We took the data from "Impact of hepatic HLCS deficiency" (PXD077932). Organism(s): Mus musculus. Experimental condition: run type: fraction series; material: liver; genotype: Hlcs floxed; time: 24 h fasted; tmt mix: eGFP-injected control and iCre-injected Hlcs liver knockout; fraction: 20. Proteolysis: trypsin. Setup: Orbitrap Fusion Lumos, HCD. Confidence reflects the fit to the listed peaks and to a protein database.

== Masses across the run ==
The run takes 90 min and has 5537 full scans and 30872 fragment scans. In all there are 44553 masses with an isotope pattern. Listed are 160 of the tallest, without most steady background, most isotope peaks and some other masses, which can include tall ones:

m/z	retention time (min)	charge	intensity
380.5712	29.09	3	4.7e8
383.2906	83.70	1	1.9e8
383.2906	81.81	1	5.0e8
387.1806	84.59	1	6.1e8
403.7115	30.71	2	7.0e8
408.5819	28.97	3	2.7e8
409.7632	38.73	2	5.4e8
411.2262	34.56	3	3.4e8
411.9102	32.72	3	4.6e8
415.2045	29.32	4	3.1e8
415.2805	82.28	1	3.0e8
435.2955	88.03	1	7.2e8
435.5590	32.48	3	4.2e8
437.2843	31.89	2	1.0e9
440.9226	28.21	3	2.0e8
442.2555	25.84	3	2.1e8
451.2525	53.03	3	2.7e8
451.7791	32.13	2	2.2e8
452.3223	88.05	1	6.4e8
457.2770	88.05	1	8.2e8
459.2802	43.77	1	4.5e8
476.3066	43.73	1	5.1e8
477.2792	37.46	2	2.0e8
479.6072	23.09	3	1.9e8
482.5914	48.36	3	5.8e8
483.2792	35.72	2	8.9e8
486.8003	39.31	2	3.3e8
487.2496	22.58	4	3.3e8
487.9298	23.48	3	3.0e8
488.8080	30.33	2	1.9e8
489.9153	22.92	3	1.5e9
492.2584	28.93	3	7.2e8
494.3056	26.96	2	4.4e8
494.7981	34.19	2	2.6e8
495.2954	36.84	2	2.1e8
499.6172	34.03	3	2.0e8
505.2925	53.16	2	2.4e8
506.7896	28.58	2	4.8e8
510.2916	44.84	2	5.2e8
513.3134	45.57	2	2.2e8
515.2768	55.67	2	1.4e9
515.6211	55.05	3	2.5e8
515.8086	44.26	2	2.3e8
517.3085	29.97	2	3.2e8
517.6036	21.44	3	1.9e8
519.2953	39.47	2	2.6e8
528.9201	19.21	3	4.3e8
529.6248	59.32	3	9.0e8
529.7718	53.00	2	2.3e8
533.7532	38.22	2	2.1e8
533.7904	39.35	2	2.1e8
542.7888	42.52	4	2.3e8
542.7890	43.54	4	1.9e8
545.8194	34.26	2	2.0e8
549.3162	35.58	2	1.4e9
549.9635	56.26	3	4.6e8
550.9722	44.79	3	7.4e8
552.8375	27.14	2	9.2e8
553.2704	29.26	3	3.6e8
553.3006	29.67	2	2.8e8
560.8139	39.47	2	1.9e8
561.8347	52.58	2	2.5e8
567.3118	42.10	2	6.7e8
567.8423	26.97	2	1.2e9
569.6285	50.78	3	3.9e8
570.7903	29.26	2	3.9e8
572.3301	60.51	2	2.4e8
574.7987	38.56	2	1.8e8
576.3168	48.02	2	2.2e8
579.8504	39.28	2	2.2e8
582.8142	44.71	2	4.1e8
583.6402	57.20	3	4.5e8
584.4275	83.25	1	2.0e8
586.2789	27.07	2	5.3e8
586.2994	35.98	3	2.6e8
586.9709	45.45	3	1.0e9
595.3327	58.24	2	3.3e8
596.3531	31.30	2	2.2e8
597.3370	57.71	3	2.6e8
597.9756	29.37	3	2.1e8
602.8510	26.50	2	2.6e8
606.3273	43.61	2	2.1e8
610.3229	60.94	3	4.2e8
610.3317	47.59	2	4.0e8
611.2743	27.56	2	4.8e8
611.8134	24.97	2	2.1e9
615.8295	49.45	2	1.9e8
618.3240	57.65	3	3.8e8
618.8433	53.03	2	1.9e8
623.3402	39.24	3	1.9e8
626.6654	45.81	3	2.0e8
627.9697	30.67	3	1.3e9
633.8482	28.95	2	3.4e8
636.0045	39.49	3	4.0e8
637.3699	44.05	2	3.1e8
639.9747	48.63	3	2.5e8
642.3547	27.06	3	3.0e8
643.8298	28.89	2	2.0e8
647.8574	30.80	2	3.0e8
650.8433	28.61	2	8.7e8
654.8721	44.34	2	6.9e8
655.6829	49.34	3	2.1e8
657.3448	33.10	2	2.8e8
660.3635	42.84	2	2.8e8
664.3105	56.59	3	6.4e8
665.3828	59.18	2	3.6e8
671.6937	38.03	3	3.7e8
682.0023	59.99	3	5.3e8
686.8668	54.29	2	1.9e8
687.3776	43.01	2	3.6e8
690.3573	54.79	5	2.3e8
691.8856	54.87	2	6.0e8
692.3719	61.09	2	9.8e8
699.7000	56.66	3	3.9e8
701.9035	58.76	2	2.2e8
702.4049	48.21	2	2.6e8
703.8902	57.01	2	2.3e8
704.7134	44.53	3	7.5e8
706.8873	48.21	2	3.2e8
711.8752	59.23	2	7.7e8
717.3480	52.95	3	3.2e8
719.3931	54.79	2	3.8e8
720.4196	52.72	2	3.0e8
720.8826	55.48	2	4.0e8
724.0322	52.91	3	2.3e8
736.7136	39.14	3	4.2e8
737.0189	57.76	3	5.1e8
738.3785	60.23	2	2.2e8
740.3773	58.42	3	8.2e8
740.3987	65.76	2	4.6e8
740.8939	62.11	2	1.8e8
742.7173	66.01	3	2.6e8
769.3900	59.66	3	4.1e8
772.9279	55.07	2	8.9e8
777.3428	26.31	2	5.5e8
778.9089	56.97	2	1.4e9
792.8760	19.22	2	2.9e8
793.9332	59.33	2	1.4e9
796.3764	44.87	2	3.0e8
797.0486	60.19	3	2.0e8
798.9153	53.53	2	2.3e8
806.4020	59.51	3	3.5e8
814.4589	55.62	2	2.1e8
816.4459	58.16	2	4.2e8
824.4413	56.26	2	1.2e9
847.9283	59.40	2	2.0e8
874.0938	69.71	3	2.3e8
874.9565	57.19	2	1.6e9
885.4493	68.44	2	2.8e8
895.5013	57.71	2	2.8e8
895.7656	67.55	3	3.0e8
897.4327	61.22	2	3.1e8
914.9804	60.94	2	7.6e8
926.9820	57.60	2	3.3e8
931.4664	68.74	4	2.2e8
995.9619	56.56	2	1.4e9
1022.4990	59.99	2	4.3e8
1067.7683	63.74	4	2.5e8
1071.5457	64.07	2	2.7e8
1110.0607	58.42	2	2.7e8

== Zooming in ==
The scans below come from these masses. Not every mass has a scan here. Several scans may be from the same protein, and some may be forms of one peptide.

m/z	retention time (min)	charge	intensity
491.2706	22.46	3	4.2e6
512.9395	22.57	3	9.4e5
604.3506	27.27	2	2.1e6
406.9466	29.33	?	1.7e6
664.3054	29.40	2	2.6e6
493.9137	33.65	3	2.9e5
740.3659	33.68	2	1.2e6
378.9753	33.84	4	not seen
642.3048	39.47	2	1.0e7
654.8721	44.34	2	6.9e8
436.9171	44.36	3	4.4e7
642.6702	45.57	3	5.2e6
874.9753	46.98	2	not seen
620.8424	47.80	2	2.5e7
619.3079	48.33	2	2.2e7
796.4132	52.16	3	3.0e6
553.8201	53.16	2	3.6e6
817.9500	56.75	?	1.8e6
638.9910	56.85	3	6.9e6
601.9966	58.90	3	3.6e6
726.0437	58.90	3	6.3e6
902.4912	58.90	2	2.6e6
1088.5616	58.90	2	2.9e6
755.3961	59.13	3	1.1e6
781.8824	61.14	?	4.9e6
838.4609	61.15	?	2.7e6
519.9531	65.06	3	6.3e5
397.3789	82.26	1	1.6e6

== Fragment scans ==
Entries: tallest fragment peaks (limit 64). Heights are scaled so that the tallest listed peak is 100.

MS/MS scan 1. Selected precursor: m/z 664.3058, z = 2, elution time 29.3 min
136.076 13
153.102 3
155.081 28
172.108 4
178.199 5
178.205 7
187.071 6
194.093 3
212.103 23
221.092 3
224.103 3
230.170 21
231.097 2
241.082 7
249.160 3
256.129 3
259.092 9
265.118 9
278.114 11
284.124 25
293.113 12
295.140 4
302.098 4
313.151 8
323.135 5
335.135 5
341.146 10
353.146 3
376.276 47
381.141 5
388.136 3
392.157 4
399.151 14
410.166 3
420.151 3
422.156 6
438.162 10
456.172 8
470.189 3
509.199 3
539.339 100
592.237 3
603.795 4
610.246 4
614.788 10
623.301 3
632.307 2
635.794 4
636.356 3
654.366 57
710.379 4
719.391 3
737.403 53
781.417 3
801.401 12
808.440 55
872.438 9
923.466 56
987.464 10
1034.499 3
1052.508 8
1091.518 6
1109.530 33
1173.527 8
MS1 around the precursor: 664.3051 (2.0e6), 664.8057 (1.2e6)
Suggested sequence: GPGEDAM(+15.99)DYK(+229.16)
Certainty: 99%
Assigned peaks: y1 at 376.276; y2 at 539.339; y3 at 654.366; y4 at 801.401; y5 at 872.438; y6 at 987.464; y8 at 1173.527; y9++ at 635.794; b2 at 155.081; b3 at 212.103; b4 at 341.146; b5 at 456.172; y3-H2O at 636.356; y4-CH4SO at 737.403; y5-CH4SO at 808.440; y6-CH4SO at 923.466; y7-CH4SO at 1052.508; y8-CH4SO at 1109.530; y9-CH4SO++ at 603.795; b3-H2O at 194.093; b4-H2O at 323.135; b5-H2O at 438.162; b6-H2O at 509.199; b7-CH4SO at 610.246; a4 at 313.151; p-CH4SO++ at 632.307; internal GE at 187.071; internal PGE at 284.124; internal GED at 302.098; internal PGED at 399.151; internal PGEDA at 470.189; Y immonium at 136.076; tag ion at 230.170

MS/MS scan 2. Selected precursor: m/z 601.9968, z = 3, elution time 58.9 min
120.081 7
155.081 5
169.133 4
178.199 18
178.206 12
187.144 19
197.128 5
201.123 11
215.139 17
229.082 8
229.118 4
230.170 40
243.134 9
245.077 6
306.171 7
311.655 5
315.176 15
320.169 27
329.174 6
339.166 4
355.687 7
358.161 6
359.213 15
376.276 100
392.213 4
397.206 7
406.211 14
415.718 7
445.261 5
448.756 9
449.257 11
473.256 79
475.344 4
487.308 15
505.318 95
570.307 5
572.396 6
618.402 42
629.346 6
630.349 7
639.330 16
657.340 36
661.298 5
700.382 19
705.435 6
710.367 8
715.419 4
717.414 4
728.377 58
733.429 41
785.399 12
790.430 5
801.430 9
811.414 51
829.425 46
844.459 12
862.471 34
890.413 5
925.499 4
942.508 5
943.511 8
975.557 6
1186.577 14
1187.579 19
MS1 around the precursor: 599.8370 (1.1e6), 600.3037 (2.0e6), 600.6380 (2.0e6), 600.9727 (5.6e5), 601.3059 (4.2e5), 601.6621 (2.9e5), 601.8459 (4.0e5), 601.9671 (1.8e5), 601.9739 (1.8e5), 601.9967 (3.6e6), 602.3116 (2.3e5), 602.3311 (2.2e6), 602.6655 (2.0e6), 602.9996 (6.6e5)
Suggested sequence: (+229.16)-ENPSATLEDLEK(+229.16)
Certainty: 99%
Assigned peaks: y1 at 376.276; y2 at 505.318; y3 at 618.402; y4 at 733.429; y5 at 862.471; y6 at 975.557; b1 at 359.213; b2 at 473.256; b3 at 570.307; b4 at 657.340; b5 at 728.377; b6 at 829.425; b7 at 942.508; b9 at 1186.577; y2-H2O at 487.308; y4-H2O at 715.419; y5-H2O at 844.459; b4-H2O at 639.330; b5-H2O at 710.367; b6-H2O at 811.414; a2 at 445.261; a4 at 629.346; a5 at 700.382; a6 at 801.430; internal TL-CO at 187.144; internal TL-H2O at 197.128; internal DL-CO at 201.123; internal TL at 215.139; internal DL at 229.118; internal LE at 243.134; internal ED at 245.077; internal LED at 358.161; tag ion at 230.170; b9 isotope at 1187.579

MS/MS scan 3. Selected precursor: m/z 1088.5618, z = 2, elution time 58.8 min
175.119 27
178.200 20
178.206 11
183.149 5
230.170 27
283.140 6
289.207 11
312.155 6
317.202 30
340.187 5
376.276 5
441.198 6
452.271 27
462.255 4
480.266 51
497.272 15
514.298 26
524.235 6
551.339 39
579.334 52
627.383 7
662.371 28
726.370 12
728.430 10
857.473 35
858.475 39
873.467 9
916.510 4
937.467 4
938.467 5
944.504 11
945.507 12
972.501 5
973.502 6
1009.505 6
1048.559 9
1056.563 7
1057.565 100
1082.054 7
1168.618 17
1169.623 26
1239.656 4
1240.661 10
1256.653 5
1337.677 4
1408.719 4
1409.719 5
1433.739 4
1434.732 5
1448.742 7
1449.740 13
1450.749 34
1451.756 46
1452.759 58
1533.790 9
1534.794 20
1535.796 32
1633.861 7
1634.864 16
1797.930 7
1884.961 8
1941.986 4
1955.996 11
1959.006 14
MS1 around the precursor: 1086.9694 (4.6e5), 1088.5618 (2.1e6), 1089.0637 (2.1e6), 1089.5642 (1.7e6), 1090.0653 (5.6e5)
Suggested sequence: (+229.16)-SYVM(+15.99)PNAPVDETIPLER
Certainty: 99%
Assigned peaks: y1 at 175.119; y4 at 514.298; y5 at 627.383; y6 at 728.430; y7 at 857.473; y8 at 972.501; y10 at 1168.618; y11 at 1239.656; y13 at 1450.749; b1 at 317.202; b2 at 480.266; b3 at 579.334; b4 at 726.370; b6 at 937.467; y4-NH3 at 497.272; y13-NH3 at 1433.739; y14-CH4SO at 1533.790; b2-H2O at 462.255; b4-CH4SO at 662.371; b6-CH4SO at 873.467; b7-CH4SO at 944.504; a1 at 289.207; a2 at 452.271; a3 at 551.339; p-CH4SO++ at 1056.563; internal PNA at 283.140; internal PVD at 312.155; internal PLE at 340.187; internal PVDE at 441.198; tag ion at 230.170; b7-CH4SO isotope at 945.507; y13-NH3 isotope at 1434.732; y13 isotope at 1451.756; y13 2nd isotope at 1452.759

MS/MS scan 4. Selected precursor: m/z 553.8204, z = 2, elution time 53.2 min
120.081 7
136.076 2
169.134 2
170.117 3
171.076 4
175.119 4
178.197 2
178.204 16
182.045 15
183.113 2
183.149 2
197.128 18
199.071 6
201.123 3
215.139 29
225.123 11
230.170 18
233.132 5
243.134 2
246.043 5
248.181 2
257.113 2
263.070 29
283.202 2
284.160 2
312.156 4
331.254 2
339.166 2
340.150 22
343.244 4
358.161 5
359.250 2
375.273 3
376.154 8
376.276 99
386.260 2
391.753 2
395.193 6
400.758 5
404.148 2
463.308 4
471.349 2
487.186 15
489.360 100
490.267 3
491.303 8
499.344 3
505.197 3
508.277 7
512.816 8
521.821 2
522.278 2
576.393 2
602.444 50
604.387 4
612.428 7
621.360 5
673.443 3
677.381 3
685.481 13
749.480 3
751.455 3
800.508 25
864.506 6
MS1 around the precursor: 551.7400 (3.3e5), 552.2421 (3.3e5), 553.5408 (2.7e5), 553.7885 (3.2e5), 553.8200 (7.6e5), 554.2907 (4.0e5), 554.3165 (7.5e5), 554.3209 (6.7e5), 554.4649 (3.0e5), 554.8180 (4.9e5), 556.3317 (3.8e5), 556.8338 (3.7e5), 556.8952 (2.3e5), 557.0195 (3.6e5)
Suggested sequence: EIDM(+15.99)LLK(+229.16)
Certainty: 99%
Assigned peaks: y1 at 376.276; y2 at 489.360; y3 at 602.444; y4 at 749.480; y5 at 864.506; b2 at 243.134; b3 at 358.161; b4 at 505.197; y1-NH3 at 359.250; y2-H2O at 471.349; y4-CH4SO at 685.481; y5-CH4SO at 800.508; b2-H2O at 225.123; b3-H2O at 340.150; b4-H2O at 487.186; a2 at 215.139; p-CH4SO++ at 521.821; internal DM(+15.99) at 263.070; internal IDM(+15.99) at 376.154; tag ion at 230.170

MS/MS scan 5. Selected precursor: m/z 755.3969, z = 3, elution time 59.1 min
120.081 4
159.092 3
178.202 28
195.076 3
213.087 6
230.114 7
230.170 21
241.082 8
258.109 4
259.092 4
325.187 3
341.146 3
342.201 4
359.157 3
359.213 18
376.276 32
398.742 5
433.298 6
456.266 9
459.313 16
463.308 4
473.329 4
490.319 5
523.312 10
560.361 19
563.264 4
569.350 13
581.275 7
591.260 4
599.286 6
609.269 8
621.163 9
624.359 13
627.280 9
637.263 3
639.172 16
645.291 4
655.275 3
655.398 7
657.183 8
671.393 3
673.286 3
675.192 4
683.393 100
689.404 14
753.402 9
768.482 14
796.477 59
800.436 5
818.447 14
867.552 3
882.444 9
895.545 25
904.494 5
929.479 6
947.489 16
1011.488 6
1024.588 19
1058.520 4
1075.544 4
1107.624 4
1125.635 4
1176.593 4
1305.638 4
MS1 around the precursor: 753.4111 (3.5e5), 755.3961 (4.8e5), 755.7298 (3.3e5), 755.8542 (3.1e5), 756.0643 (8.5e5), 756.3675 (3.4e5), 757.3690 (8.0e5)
Suggested sequence: (+229.16)-EPLNIVETQEEETM(+15.99)K(+229.16)
Certainty: 99%
Assigned peaks: y1 at 376.276; y2 at 523.312; y3 at 624.359; y4 at 753.402; y5 at 882.444; y6 at 1011.488; b1 at 359.213; b2 at 456.266; b3 at 569.350; b4 at 683.393; b5 at 796.477; b6 at 895.545; b7 at 1024.588; b8 at 1125.635; y2-CH4SO at 459.313; y3-CH4SO at 560.361; y4-CH4SO at 689.404; y5-CH4SO at 818.447; y6-CH4SO at 947.489; y7-CH4SO at 1075.544; y8-CH4SO at 1176.593; y9-CH4SO at 1305.638; b8-H2O at 1107.624; a4 at 655.398; a5 at 768.482; a6 at 867.552; internal TQ at 230.114; internal EE-H2O at 241.082; internal QE at 258.109; internal EE at 259.092; internal PLN at 325.187; internal ETQ-H2O at 341.146; internal IVE at 342.201; internal ETQ at 359.157; tag ion at 230.170

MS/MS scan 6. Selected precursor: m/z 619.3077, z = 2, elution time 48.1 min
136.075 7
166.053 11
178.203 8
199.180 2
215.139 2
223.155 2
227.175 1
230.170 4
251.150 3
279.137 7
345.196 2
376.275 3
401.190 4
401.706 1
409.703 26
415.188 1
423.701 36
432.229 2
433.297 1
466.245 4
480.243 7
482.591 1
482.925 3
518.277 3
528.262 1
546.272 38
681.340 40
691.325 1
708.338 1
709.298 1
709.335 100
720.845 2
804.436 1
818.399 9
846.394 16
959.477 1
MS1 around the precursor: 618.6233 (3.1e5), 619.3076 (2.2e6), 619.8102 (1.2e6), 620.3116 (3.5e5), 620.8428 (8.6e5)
Suggested sequence: (+229.16)-DSNYHLLM(+15.99)
Certainty: 99%
Assigned peaks: y1 at 166.053; y2 at 279.137; b1 at 345.196; b2 at 432.229; b3 at 546.272; b4 at 709.335; b5 at 846.394; b5++ at 423.701; b6 at 959.477; b6++ at 480.243; y2-CH4SO at 215.139; b3-H2O at 528.262; b4-H2O at 691.325; b5-NH3++ at 415.188; a3 at 518.277; a4 at 681.340; a5 at 818.399; internal LL-CO at 199.180; internal HL-CO at 223.155; internal LL at 227.175; internal HL at 251.150; Y immonium at 136.075; tag ion at 230.170

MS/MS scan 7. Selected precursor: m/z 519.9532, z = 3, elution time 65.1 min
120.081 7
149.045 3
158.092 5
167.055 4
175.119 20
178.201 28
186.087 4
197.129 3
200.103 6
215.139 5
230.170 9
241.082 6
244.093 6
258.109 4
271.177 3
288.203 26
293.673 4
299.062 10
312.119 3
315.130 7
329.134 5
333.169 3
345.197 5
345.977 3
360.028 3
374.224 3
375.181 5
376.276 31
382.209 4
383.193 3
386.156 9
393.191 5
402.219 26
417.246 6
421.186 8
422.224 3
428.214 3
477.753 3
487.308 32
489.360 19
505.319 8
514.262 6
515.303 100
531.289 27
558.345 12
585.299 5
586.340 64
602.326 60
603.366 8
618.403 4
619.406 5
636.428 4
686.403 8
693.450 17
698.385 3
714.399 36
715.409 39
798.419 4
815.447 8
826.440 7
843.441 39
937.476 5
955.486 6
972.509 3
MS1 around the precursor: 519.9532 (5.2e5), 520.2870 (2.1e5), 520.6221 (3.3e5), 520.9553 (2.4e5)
Suggested sequence: (+229.16)-DGLAQELANEIR
Certainty: 99%
Assigned peaks: y1 at 175.119; y2 at 288.203; y3 at 417.246; y4 at 531.289; y5 at 602.326; y6 at 715.409; y8 at 972.509; b1 at 345.197; b2 at 402.219; b3 at 515.303; b4 at 586.340; b5 at 714.399; b6 at 843.441; y1-NH3 at 158.092; y2-NH3 at 271.177; y4-NH3 at 514.262; y5-NH3 at 585.299; y6-NH3 at 698.385; y7-H2O at 826.440; y8-NH3 at 955.486; y8-H2O++ at 477.753; a2 at 374.224; a3 at 487.308; a4 at 558.345; a5 at 686.403; a6 at 815.447; internal AN at 186.087; internal AQ at 200.103; internal NE at 244.093; internal QE at 258.109; internal ANE at 315.130; internal ELAN at 428.214; tag ion at 230.170

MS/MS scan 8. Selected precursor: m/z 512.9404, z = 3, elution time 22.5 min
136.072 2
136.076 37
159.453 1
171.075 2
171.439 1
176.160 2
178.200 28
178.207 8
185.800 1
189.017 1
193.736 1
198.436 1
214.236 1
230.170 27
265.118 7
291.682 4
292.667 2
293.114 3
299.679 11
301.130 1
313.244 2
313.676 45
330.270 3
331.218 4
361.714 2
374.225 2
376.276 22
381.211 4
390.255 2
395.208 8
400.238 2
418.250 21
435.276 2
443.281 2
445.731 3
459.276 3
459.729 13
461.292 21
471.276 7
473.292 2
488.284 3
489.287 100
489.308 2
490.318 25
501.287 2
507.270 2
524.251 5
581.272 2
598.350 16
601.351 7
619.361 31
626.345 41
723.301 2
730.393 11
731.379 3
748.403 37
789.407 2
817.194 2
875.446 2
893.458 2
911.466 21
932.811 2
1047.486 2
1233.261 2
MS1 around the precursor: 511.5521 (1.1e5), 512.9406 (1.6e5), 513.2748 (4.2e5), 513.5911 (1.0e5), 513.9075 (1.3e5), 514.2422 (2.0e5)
Suggested sequence: (+229.16)-TSAHYEENK(+229.16)
Certainty: 99%
Assigned peaks: y1 at 376.276; y2 at 490.318; y3 at 619.361; y4 at 748.403; y5 at 911.466; b1 at 331.218; b2 at 418.250; b3 at 489.287; b4 at 626.345; b4++ at 313.676; b5 at 789.407; b5++ at 395.208; b6++ at 459.729; b7 at 1047.486; b7++ at 524.251; b8++ at 581.272; y2-NH3 at 473.292; y3-H2O at 601.351; y4-H2O at 730.393; y4-NH3 at 731.379; y5-H2O at 893.458; b2-H2O at 400.238; b3-H2O at 471.276; a2 at 390.255; a3 at 461.292; a4 at 598.350; internal YE-CO at 265.118; internal YE at 293.114; internal HY at 301.130; Y immonium at 136.076; tag ion at 230.170

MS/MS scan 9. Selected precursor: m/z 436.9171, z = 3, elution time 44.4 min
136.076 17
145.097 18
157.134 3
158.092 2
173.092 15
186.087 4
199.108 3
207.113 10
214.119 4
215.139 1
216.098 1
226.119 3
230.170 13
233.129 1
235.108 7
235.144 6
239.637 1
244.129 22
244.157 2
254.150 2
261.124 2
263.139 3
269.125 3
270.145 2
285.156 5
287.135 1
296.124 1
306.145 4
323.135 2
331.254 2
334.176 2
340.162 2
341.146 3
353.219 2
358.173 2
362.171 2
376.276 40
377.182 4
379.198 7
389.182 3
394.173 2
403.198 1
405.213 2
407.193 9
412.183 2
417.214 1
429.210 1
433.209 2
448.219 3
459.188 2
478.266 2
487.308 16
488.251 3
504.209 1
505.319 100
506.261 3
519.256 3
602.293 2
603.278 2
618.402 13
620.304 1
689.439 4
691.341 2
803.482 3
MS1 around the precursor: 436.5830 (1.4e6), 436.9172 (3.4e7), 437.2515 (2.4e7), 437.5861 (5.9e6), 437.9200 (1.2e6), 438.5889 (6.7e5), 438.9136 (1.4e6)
Suggested sequence: TAAYVNAIEK(+229.16)
Certainty: 99%
Assigned peaks: y1 at 376.276; y2 at 505.319; y3 at 618.402; y4 at 689.439; y5 at 803.482; b2 at 173.092; b3 at 244.129; b4 at 407.193; b5 at 506.261; b6 at 620.304; b7 at 691.341; y2-H2O at 487.308; y2-H2O++ at 244.157; b3-H2O at 226.119; b4-H2O at 389.182; b5-H2O at 488.251; b6-H2O at 602.293; b6-NH3 at 603.278; a2 at 145.097; a4 at 379.198; a5 at 478.266; internal NA-CO at 158.092; internal NA at 186.087; internal AY-CO at 207.113; internal VN at 214.119; internal AY at 235.108; internal YV-CO at 235.144; internal YV at 263.139; internal VNA at 285.156; internal AAY at 306.145; internal AYV at 334.176; internal YVN at 377.182; internal AAYV at 405.213; internal AYVN at 448.219; Y immonium at 136.076; tag ion at 230.170

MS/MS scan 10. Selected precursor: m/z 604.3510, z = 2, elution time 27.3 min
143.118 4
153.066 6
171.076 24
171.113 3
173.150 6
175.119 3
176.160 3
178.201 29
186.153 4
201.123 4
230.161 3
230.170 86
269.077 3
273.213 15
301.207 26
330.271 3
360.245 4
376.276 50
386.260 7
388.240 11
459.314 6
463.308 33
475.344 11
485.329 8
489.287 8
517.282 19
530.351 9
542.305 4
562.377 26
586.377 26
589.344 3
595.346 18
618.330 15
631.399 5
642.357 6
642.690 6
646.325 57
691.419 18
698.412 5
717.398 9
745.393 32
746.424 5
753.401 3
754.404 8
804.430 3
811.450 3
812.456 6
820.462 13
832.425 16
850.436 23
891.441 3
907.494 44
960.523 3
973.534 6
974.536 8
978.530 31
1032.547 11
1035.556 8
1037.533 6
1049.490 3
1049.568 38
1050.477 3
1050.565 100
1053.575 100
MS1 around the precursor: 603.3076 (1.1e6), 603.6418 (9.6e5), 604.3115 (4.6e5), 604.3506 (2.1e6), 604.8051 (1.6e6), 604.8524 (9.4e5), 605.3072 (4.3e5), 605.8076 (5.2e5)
Suggested sequence: (+229.16)-ASEEVSK(+229.16)
Certainty: 99%
Assigned peaks: y1 at 376.276; y2 at 463.308; y3 at 562.377; y4 at 691.419; y5 at 820.462; y6 at 907.494; b1 at 301.207; b2 at 388.240; b3 at 517.282; b4 at 646.325; b5 at 745.393; b6 at 832.425; a1 at 273.213; a2 at 360.245; a3 at 489.287; a4 at 618.330; a5 at 717.398; a6 at 804.430; p-H2O++ at 595.346; tag ion at 230.170

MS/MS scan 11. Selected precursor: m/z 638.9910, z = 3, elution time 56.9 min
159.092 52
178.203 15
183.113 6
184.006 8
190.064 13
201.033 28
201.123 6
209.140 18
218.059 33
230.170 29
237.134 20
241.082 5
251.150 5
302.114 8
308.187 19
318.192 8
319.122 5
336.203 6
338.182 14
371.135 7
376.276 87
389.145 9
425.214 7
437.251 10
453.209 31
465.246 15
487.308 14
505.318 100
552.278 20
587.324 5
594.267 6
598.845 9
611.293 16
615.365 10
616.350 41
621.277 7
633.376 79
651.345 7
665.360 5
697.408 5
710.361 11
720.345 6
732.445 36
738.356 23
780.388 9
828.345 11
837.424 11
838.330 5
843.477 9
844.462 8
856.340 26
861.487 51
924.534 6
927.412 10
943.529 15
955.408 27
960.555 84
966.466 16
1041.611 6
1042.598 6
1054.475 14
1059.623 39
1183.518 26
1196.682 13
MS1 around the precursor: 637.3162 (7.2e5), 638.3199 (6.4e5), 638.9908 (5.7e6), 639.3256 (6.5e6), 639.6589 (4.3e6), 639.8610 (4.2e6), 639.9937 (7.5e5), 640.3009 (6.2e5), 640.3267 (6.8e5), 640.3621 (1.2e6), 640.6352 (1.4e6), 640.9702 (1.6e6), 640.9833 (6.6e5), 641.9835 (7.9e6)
Suggested sequence: GC(+57.02)WDSIHVVEVQEK(+229.16)
Certainty: 99%
Assigned peaks: y1 at 376.276; y2 at 505.318; y3 at 633.376; y4 at 732.445; y5 at 861.487; y6 at 960.555; y7 at 1059.623; y8 at 1196.682; y8++ at 598.845; b2 at 218.059; b7 at 856.340; b8 at 955.408; b9 at 1054.475; b10 at 1183.518; y2-H2O at 487.308; y3-H2O at 615.365; y3-NH3 at 616.350; y3-H2O++ at 308.187; y5-H2O at 843.477; y5-NH3 at 844.462; y6-NH3 at 943.529; y7-H2O at 1041.611; y7-NH3 at 1042.598; b7-H2O at 838.330; a2 at 190.064; a7 at 828.345; a8 at 927.412; internal SI-H2O at 183.113; internal SI at 201.123; internal HV-CO at 209.140; internal HV at 237.134; internal IH at 251.150; internal WD at 302.114; internal HVV at 336.203; internal SIH at 338.182; internal WDS-H2O at 371.135; internal WDS at 389.145; internal SIHV at 437.251; internal DSIH at 453.209; internal HVVE at 465.246; W immonium at 159.092; tag ion at 230.170

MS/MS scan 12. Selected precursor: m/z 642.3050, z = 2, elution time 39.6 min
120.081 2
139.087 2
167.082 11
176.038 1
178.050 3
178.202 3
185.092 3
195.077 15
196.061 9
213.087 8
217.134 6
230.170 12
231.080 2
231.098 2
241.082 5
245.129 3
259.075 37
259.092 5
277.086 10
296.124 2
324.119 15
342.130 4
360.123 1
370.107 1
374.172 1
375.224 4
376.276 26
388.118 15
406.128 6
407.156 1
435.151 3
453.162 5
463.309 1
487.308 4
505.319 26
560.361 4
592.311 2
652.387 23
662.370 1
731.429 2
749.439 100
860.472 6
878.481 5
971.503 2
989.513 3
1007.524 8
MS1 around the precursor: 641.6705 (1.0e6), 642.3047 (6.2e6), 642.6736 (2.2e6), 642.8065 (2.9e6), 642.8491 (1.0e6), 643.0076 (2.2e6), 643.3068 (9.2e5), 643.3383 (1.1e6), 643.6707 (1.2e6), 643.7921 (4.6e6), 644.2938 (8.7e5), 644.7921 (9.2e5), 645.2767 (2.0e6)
Suggested sequence: EM(+15.99)EEPFEK(+229.16)
Certainty: 99%
Assigned peaks: y1 at 376.276; y2 at 505.319; y3 at 652.387; y4 at 749.439; y4++ at 375.224; y5 at 878.481; y6 at 1007.524; b2 at 277.086; b3 at 406.128; y2-H2O at 487.308; y4-H2O at 731.429; y5-H2O at 860.472; y6-H2O at 989.513; b2-CH4SO at 213.087; b2-H2O at 259.075; b3-CH4SO at 342.130; b3-H2O at 388.118; internal PF-CO at 217.134; internal EE-CO at 231.098; internal EE-H2O at 241.082; internal PF at 245.129; internal EE at 259.092; internal EPF at 374.172; F immonium at 120.081; tag ion at 230.170

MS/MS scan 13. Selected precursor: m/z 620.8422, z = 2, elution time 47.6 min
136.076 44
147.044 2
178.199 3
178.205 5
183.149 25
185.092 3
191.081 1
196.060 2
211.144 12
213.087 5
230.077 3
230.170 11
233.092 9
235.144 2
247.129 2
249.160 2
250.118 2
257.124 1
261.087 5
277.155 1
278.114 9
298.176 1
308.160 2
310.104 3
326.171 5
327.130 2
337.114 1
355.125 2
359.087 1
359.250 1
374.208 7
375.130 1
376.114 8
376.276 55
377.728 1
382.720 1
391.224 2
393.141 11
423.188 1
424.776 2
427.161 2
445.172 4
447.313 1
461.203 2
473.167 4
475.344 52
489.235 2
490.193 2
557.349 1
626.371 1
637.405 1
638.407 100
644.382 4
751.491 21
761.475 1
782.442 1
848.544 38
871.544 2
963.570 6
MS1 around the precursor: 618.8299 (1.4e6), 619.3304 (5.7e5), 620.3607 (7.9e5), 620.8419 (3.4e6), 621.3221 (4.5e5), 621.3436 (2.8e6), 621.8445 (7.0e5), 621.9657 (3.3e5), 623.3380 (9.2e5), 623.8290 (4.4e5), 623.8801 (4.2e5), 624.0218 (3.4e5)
Suggested sequence: YNDPIYVK(+229.16)
Certainty: 99%
Assigned peaks: y1 at 376.276; y2 at 475.344; y3 at 638.407; y4 at 751.491; y5 at 848.544; y5++ at 424.776; y6 at 963.570; b2 at 278.114; b3 at 393.141; b4 at 490.193; y1-NH3 at 359.250; b2-NH3 at 261.087; b3-H2O at 375.130; b3-NH3 at 376.114; b4-NH3 at 473.167; a2 at 250.118; internal PI-CO at 183.149; internal DP-CO at 185.092; internal PI at 211.144; internal DP at 213.087; internal ND at 230.077; internal IY-CO at 249.160; internal IY at 277.155; internal DPI at 326.171; internal NDP at 327.130; internal PIY at 374.208; internal DPIY at 489.235; Y immonium at 136.076; tag ion at 230.170

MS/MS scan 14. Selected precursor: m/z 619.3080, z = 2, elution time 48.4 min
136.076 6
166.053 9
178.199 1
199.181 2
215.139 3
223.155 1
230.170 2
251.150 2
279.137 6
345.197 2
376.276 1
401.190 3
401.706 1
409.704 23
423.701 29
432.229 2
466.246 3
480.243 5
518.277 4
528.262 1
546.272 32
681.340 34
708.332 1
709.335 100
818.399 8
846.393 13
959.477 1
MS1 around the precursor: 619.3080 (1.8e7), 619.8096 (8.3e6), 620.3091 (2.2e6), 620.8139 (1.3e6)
Same precursor as scan 6 and at about the same time. Recurring here: that scan's b3, b4, b5, b5++, b6, b6++, y1 and y2.
Suggested sequence: (+229.16)-DSNYHLLM(+15.99)
Certainty: 99%
Assigned peaks: y1 at 166.053; y2 at 279.137; b1 at 345.197; b2 at 432.229; b3 at 546.272; b4 at 709.335; b5 at 846.393; b5++ at 423.701; b6 at 959.477; b6++ at 480.243; y2-CH4SO at 215.139; b3-H2O at 528.262; a3 at 518.277; a4 at 681.340; a5 at 818.399; internal HL-CO at 223.155; internal HL at 251.150; Y immonium at 136.076; tag ion at 230.170

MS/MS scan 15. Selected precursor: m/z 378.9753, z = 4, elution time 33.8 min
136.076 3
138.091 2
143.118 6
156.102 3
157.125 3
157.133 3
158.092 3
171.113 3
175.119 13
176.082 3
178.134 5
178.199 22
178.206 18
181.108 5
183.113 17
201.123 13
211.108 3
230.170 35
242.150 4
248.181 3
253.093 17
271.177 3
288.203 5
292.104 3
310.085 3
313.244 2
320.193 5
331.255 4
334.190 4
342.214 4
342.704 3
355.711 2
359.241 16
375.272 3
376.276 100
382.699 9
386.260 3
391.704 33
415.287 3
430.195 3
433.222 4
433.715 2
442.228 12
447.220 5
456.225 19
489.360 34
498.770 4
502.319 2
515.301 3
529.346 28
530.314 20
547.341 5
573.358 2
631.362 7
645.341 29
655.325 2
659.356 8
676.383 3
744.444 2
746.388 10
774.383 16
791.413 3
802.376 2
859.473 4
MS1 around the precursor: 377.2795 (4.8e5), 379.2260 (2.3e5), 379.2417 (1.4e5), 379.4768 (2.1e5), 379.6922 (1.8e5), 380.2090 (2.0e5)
Suggested sequence: HDGK(+229.16)DEIIK(+229.16)
Certainty: 99%
Assigned peaks: y1 at 376.276; y2 at 489.360; b2 at 253.093; b4++ at 334.190; b5++ at 391.704; b6++ at 456.225; b3-H2O at 292.104; b5-H2O++ at 382.699; b6-H2O++ at 447.220; internal DGK(+229.16) at 530.314; internal DGK(+229.16)D at 645.341; internal GK(+229.16)DE at 659.356; tag ion at 230.170

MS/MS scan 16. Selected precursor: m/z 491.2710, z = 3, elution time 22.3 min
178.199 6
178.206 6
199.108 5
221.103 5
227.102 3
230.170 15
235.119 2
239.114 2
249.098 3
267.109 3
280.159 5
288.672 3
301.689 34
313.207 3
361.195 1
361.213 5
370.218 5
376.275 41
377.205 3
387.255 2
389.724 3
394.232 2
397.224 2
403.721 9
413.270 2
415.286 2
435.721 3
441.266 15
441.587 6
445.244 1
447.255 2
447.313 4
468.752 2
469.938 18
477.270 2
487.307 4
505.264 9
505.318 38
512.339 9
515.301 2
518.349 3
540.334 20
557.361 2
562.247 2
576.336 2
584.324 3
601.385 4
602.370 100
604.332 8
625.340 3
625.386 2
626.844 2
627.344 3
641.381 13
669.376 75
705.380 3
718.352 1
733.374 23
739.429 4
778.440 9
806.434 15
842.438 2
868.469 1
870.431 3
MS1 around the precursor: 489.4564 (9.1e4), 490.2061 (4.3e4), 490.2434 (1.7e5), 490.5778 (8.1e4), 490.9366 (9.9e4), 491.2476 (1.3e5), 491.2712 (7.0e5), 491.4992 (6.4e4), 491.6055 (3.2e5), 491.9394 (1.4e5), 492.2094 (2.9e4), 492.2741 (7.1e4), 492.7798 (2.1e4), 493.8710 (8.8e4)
Suggested sequence: (+229.16)-M(+15.99)QVEHPEK(+229.16)
Certainty: 99%
Assigned peaks: y1 at 376.275; y2 at 505.318; y3 at 602.370; y3++ at 301.689; y4 at 739.429; y4++ at 370.218; y5 at 868.469; b1 at 377.205; b2 at 505.264; b3 at 604.332; b4 at 733.374; b5 at 870.431; b5++ at 435.721; y2-H2O at 487.307; y4-H2O++ at 361.213; b2-CH4SO at 441.266; b3-CH4SO at 540.334; b4-CH4SO at 669.376; b5-CH4SO at 806.434; a2 at 477.270; a3 at 576.336; a4 at 705.380; a5 at 842.438; p-CH4SO+++ at 469.938; internal PE-CO at 199.108; internal PE at 227.102; internal HP at 235.119; internal EH-CO at 239.114; internal EH-H2O at 249.098; internal EH at 267.109; tag ion at 230.170

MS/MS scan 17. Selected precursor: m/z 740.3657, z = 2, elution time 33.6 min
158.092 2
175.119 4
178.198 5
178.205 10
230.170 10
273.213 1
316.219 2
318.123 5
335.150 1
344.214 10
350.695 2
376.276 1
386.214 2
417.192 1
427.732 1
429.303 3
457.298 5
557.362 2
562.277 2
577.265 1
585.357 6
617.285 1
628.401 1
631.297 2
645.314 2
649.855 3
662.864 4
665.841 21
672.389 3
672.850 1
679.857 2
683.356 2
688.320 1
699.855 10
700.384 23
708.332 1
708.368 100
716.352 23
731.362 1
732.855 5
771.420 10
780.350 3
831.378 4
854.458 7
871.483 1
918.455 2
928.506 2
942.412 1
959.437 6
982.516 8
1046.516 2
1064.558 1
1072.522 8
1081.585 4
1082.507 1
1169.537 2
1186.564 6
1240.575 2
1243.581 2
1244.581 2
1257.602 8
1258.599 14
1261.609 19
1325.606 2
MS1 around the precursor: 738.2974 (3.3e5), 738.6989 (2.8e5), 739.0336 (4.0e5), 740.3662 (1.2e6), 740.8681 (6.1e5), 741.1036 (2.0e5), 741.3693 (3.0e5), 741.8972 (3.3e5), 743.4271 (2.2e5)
Suggested sequence: (+229.16)-NLQDAM(+15.99)QVC(+57.02)R
Certainty: 99%
Assigned peaks: y1 at 175.119; y2 at 335.150; y4 at 562.277; y6 at 780.350; b1 at 344.214; b2 at 457.298; b3 at 585.357; b4 at 700.384; b5 at 771.420; b6 at 918.455; b7 at 1046.516; y1-NH3 at 158.092; y2-NH3 at 318.123; y3-NH3 at 417.192; y5-CH4SO at 645.314; y6-CH4SO at 716.352; y7-CH4SO at 831.378; y8-CH4SO at 959.437; y9-CH4SO at 1072.522; b4-NH3 at 683.356; b6-CH4SO at 854.458; b7-CH4SO at 982.516; b8-CH4SO at 1081.585; a1 at 316.219; a2 at 429.303; a3 at 557.362; a4 at 672.389; p-CH4SO++ at 708.368; p-H2O++ at 731.362; tag ion at 230.170

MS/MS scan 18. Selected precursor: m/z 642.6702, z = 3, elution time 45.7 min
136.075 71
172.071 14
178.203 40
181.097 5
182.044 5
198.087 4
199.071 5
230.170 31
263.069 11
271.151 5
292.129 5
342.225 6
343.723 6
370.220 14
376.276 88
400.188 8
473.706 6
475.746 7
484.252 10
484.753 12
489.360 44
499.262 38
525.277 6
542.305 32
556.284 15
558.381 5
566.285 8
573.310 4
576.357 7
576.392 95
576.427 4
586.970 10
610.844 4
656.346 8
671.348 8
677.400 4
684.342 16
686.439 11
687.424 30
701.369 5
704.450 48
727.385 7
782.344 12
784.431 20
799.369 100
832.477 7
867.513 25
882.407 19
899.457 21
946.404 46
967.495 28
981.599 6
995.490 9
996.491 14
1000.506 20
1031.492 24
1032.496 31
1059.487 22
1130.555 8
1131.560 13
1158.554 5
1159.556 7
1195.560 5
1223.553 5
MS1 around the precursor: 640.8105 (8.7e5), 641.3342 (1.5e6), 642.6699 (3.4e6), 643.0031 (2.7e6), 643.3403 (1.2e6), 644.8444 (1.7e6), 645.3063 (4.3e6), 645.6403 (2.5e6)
Suggested sequence: RNVEGQDM(+15.99)LYQSLK(+229.16)
Certainty: 99%
Assigned peaks: y1 at 376.276; y2 at 489.360; y3 at 576.392; y4 at 704.450; y5 at 867.513; b2 at 271.151; b3 at 370.220; b4 at 499.262; b5 at 556.284; b6 at 684.342; b7 at 799.369; b7++ at 400.188; b8 at 946.404; b8++ at 473.706; b9 at 1059.487; y3-H2O at 558.381; y4-H2O at 686.439; y4-NH3 at 687.424; y4-H2O++ at 343.723; b7-NH3 at 782.344; b8-CH4SO at 882.407; b9-CH4SO at 995.490; b10-CH4SO at 1158.554; a3 at 342.225; a6 at 656.346; a9 at 1031.492; internal DM(+15.99) at 263.069; internal YQ at 292.129; Y immonium at 136.075; tag ion at 230.170

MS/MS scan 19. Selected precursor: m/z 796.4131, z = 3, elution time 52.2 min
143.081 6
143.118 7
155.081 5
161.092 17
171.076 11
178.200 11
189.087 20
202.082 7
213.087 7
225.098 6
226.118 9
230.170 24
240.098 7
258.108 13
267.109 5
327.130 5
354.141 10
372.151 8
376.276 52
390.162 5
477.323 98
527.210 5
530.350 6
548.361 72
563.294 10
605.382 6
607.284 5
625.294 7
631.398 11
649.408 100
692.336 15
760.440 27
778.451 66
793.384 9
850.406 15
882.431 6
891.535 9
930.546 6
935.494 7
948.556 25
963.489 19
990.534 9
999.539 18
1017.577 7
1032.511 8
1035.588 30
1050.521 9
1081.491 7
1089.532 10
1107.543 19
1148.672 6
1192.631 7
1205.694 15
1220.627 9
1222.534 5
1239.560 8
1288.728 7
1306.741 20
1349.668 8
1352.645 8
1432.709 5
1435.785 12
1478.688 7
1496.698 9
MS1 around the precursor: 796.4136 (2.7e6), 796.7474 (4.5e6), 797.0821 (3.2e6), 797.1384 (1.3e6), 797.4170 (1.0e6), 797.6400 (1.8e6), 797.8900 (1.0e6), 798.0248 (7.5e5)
Suggested sequence: TSSNPGALSHETGLSGLETATK(+229.16)
Certainty: 99%
Assigned peaks: y1 at 376.276; y2 at 477.323; y3 at 548.361; y4 at 649.408; y5 at 778.451; y6 at 891.535; y7 at 948.556; y8 at 1035.588; y9 at 1148.672; y10 at 1205.694; y11 at 1306.741; y12 at 1435.785; y18++ at 999.539; b2 at 189.087; b4 at 390.162; b11 at 1081.491; b13 at 1239.560; b14 at 1352.645; b16 at 1496.698; y3-H2O at 530.350; y4-H2O at 631.398; y5-H2O at 760.440; y7-H2O at 930.546; y8-H2O at 1017.577; y11-H2O at 1288.728; y18-H2O++ at 990.534; b2-H2O at 171.076; b3-H2O at 258.108; b4-H2O at 372.151; b6-NH3 at 527.210; b13-NH3 at 1222.534; b16-H2O at 1478.688; a2 at 161.092; internal PG at 155.081; internal SN at 202.082; internal SH at 225.098; internal PGA at 226.118; internal HE at 267.109; internal SHE at 354.141; internal PGALSH at 563.294; tag ion at 230.170

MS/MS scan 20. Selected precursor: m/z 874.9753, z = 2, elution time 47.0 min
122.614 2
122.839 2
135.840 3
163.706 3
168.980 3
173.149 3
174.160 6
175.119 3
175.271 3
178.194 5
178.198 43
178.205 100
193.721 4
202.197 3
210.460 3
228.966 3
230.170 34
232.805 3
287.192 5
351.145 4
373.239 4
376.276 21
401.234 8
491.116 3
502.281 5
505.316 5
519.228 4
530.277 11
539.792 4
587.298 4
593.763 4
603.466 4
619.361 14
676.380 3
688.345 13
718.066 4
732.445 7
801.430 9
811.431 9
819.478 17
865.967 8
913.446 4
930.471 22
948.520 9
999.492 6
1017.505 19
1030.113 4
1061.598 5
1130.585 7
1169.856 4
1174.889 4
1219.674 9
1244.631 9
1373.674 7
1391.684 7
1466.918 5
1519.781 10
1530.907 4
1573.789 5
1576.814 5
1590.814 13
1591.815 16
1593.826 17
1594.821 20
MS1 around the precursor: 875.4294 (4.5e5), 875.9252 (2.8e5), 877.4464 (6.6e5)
Suggested sequence: (+229.16)-GNEGTLESINEK(+229.16)
Certainty: 99%
Assigned peaks: y1 at 376.276; y2 at 505.316; y3 at 619.361; y4 at 732.445; y5 at 819.478; y6 at 948.520; y7 at 1061.598; y9 at 1219.674; b1 at 287.192; b2 at 401.234; b3 at 530.277; b4 at 587.298; b5 at 688.345; b6 at 801.430; b7 at 930.471; b8 at 1017.505; b9 at 1130.585; b10 at 1244.631; b11 at 1373.674; b7-NH3 at 913.446; b8-H2O at 999.492; a2 at 373.239; a3 at 502.281; p-H2O++ at 865.967; tag ion at 230.170

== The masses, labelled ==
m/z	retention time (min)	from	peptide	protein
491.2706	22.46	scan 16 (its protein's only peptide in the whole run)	(+229.16)-M(+15.99)QVEHPEK(+229.16)	Colgalt1 (rests on one peptide)
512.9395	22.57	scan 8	(+229.16)-TSAHYEENK(+229.16)	Cyfip1 (or a close relative)
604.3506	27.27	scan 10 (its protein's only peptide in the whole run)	(+229.16)-ASEEVSK(+229.16)	Cab39l (rests on one peptide)
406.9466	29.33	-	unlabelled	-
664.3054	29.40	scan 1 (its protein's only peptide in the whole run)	GPGEDAM(+15.99)DYK(+229.16)	Akt2 (rests on one peptide)
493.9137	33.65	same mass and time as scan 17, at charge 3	(+229.16)-NLQDAM(+15.99)QVC(+57.02)R	Cct3
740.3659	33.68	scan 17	(+229.16)-NLQDAM(+15.99)QVC(+57.02)R	Cct3
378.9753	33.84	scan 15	HDGK(+229.16)DEIIK(+229.16)	Cyfip1
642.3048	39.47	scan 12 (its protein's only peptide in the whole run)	EM(+15.99)EEPFEK(+229.16)	Adsl (rests on one peptide)
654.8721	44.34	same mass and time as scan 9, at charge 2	TAAYVNAIEK(+229.16)	Glud1
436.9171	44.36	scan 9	TAAYVNAIEK(+229.16)	Glud1
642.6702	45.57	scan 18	RNVEGQDM(+15.99)LYQSLK(+229.16)	Ap1b1 (or a close relative)
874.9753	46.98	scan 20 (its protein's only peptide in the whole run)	(+229.16)-GNEGTLESINEK(+229.16)	Kin (rests on one peptide)
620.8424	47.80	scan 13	YNDPIYVK(+229.16)	Ap1b1 (or a close relative)
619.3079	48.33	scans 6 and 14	(+229.16)-DSNYHLLM(+15.99)	Glud1
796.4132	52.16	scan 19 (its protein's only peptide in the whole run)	TSSNPGALSHETGLSGLETATK(+229.16)	Oxr1 (rests on one peptide)
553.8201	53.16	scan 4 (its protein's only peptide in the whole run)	EIDM(+15.99)LLK(+229.16)	Pdcd4 (rests on one peptide)
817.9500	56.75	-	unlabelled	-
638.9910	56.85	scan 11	GC(+57.02)WDSIHVVEVQEK(+229.16)	Capzb
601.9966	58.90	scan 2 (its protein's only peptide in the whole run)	(+229.16)-ENPSATLEDLEK(+229.16)	Upf1 (rests on one peptide)
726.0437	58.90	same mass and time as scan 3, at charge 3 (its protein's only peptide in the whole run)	(+229.16)-SYVM(+15.99)PNAPVDETIPLER	Endog (rests on one peptide)
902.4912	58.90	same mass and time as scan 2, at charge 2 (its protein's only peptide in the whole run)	(+229.16)-ENPSATLEDLEK(+229.16)	Upf1 (rests on one peptide)
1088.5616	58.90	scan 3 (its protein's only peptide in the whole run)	(+229.16)-SYVM(+15.99)PNAPVDETIPLER	Endog (rests on one peptide)
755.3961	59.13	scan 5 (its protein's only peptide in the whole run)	(+229.16)-EPLNIVETQEEETM(+15.99)K(+229.16)	Pde3b (rests on one peptide)
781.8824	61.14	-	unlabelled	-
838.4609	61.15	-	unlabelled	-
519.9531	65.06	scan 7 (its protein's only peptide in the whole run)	(+229.16)-DGLAQELANEIR	Arhgap5 (rests on one peptide)
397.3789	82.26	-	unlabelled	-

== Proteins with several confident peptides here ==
- Scans 6, 9 and 14: 2 peptides of Glutamate dehydrogenase 1, mitochondrial (Glud1, P26443). These scans cover residues 461-468 and 536-545 of its 558 residues.
- Scans 8 and 15: 2 peptides of Cytoplasmic FMR1-interacting protein 1 (Cyfip1, Q7TMB8). These scans cover residues 321-329 and 1189-1197 of its 1253 residues. 1 of the peptides could also come from a close relative.
- Scans 13 and 18: 2 peptides of AP-1 complex subunit beta-1 (Ap1b1, O35643). These scans cover residues 328-335 and 885-898 of its 943 residues. Each could also come from a close relative.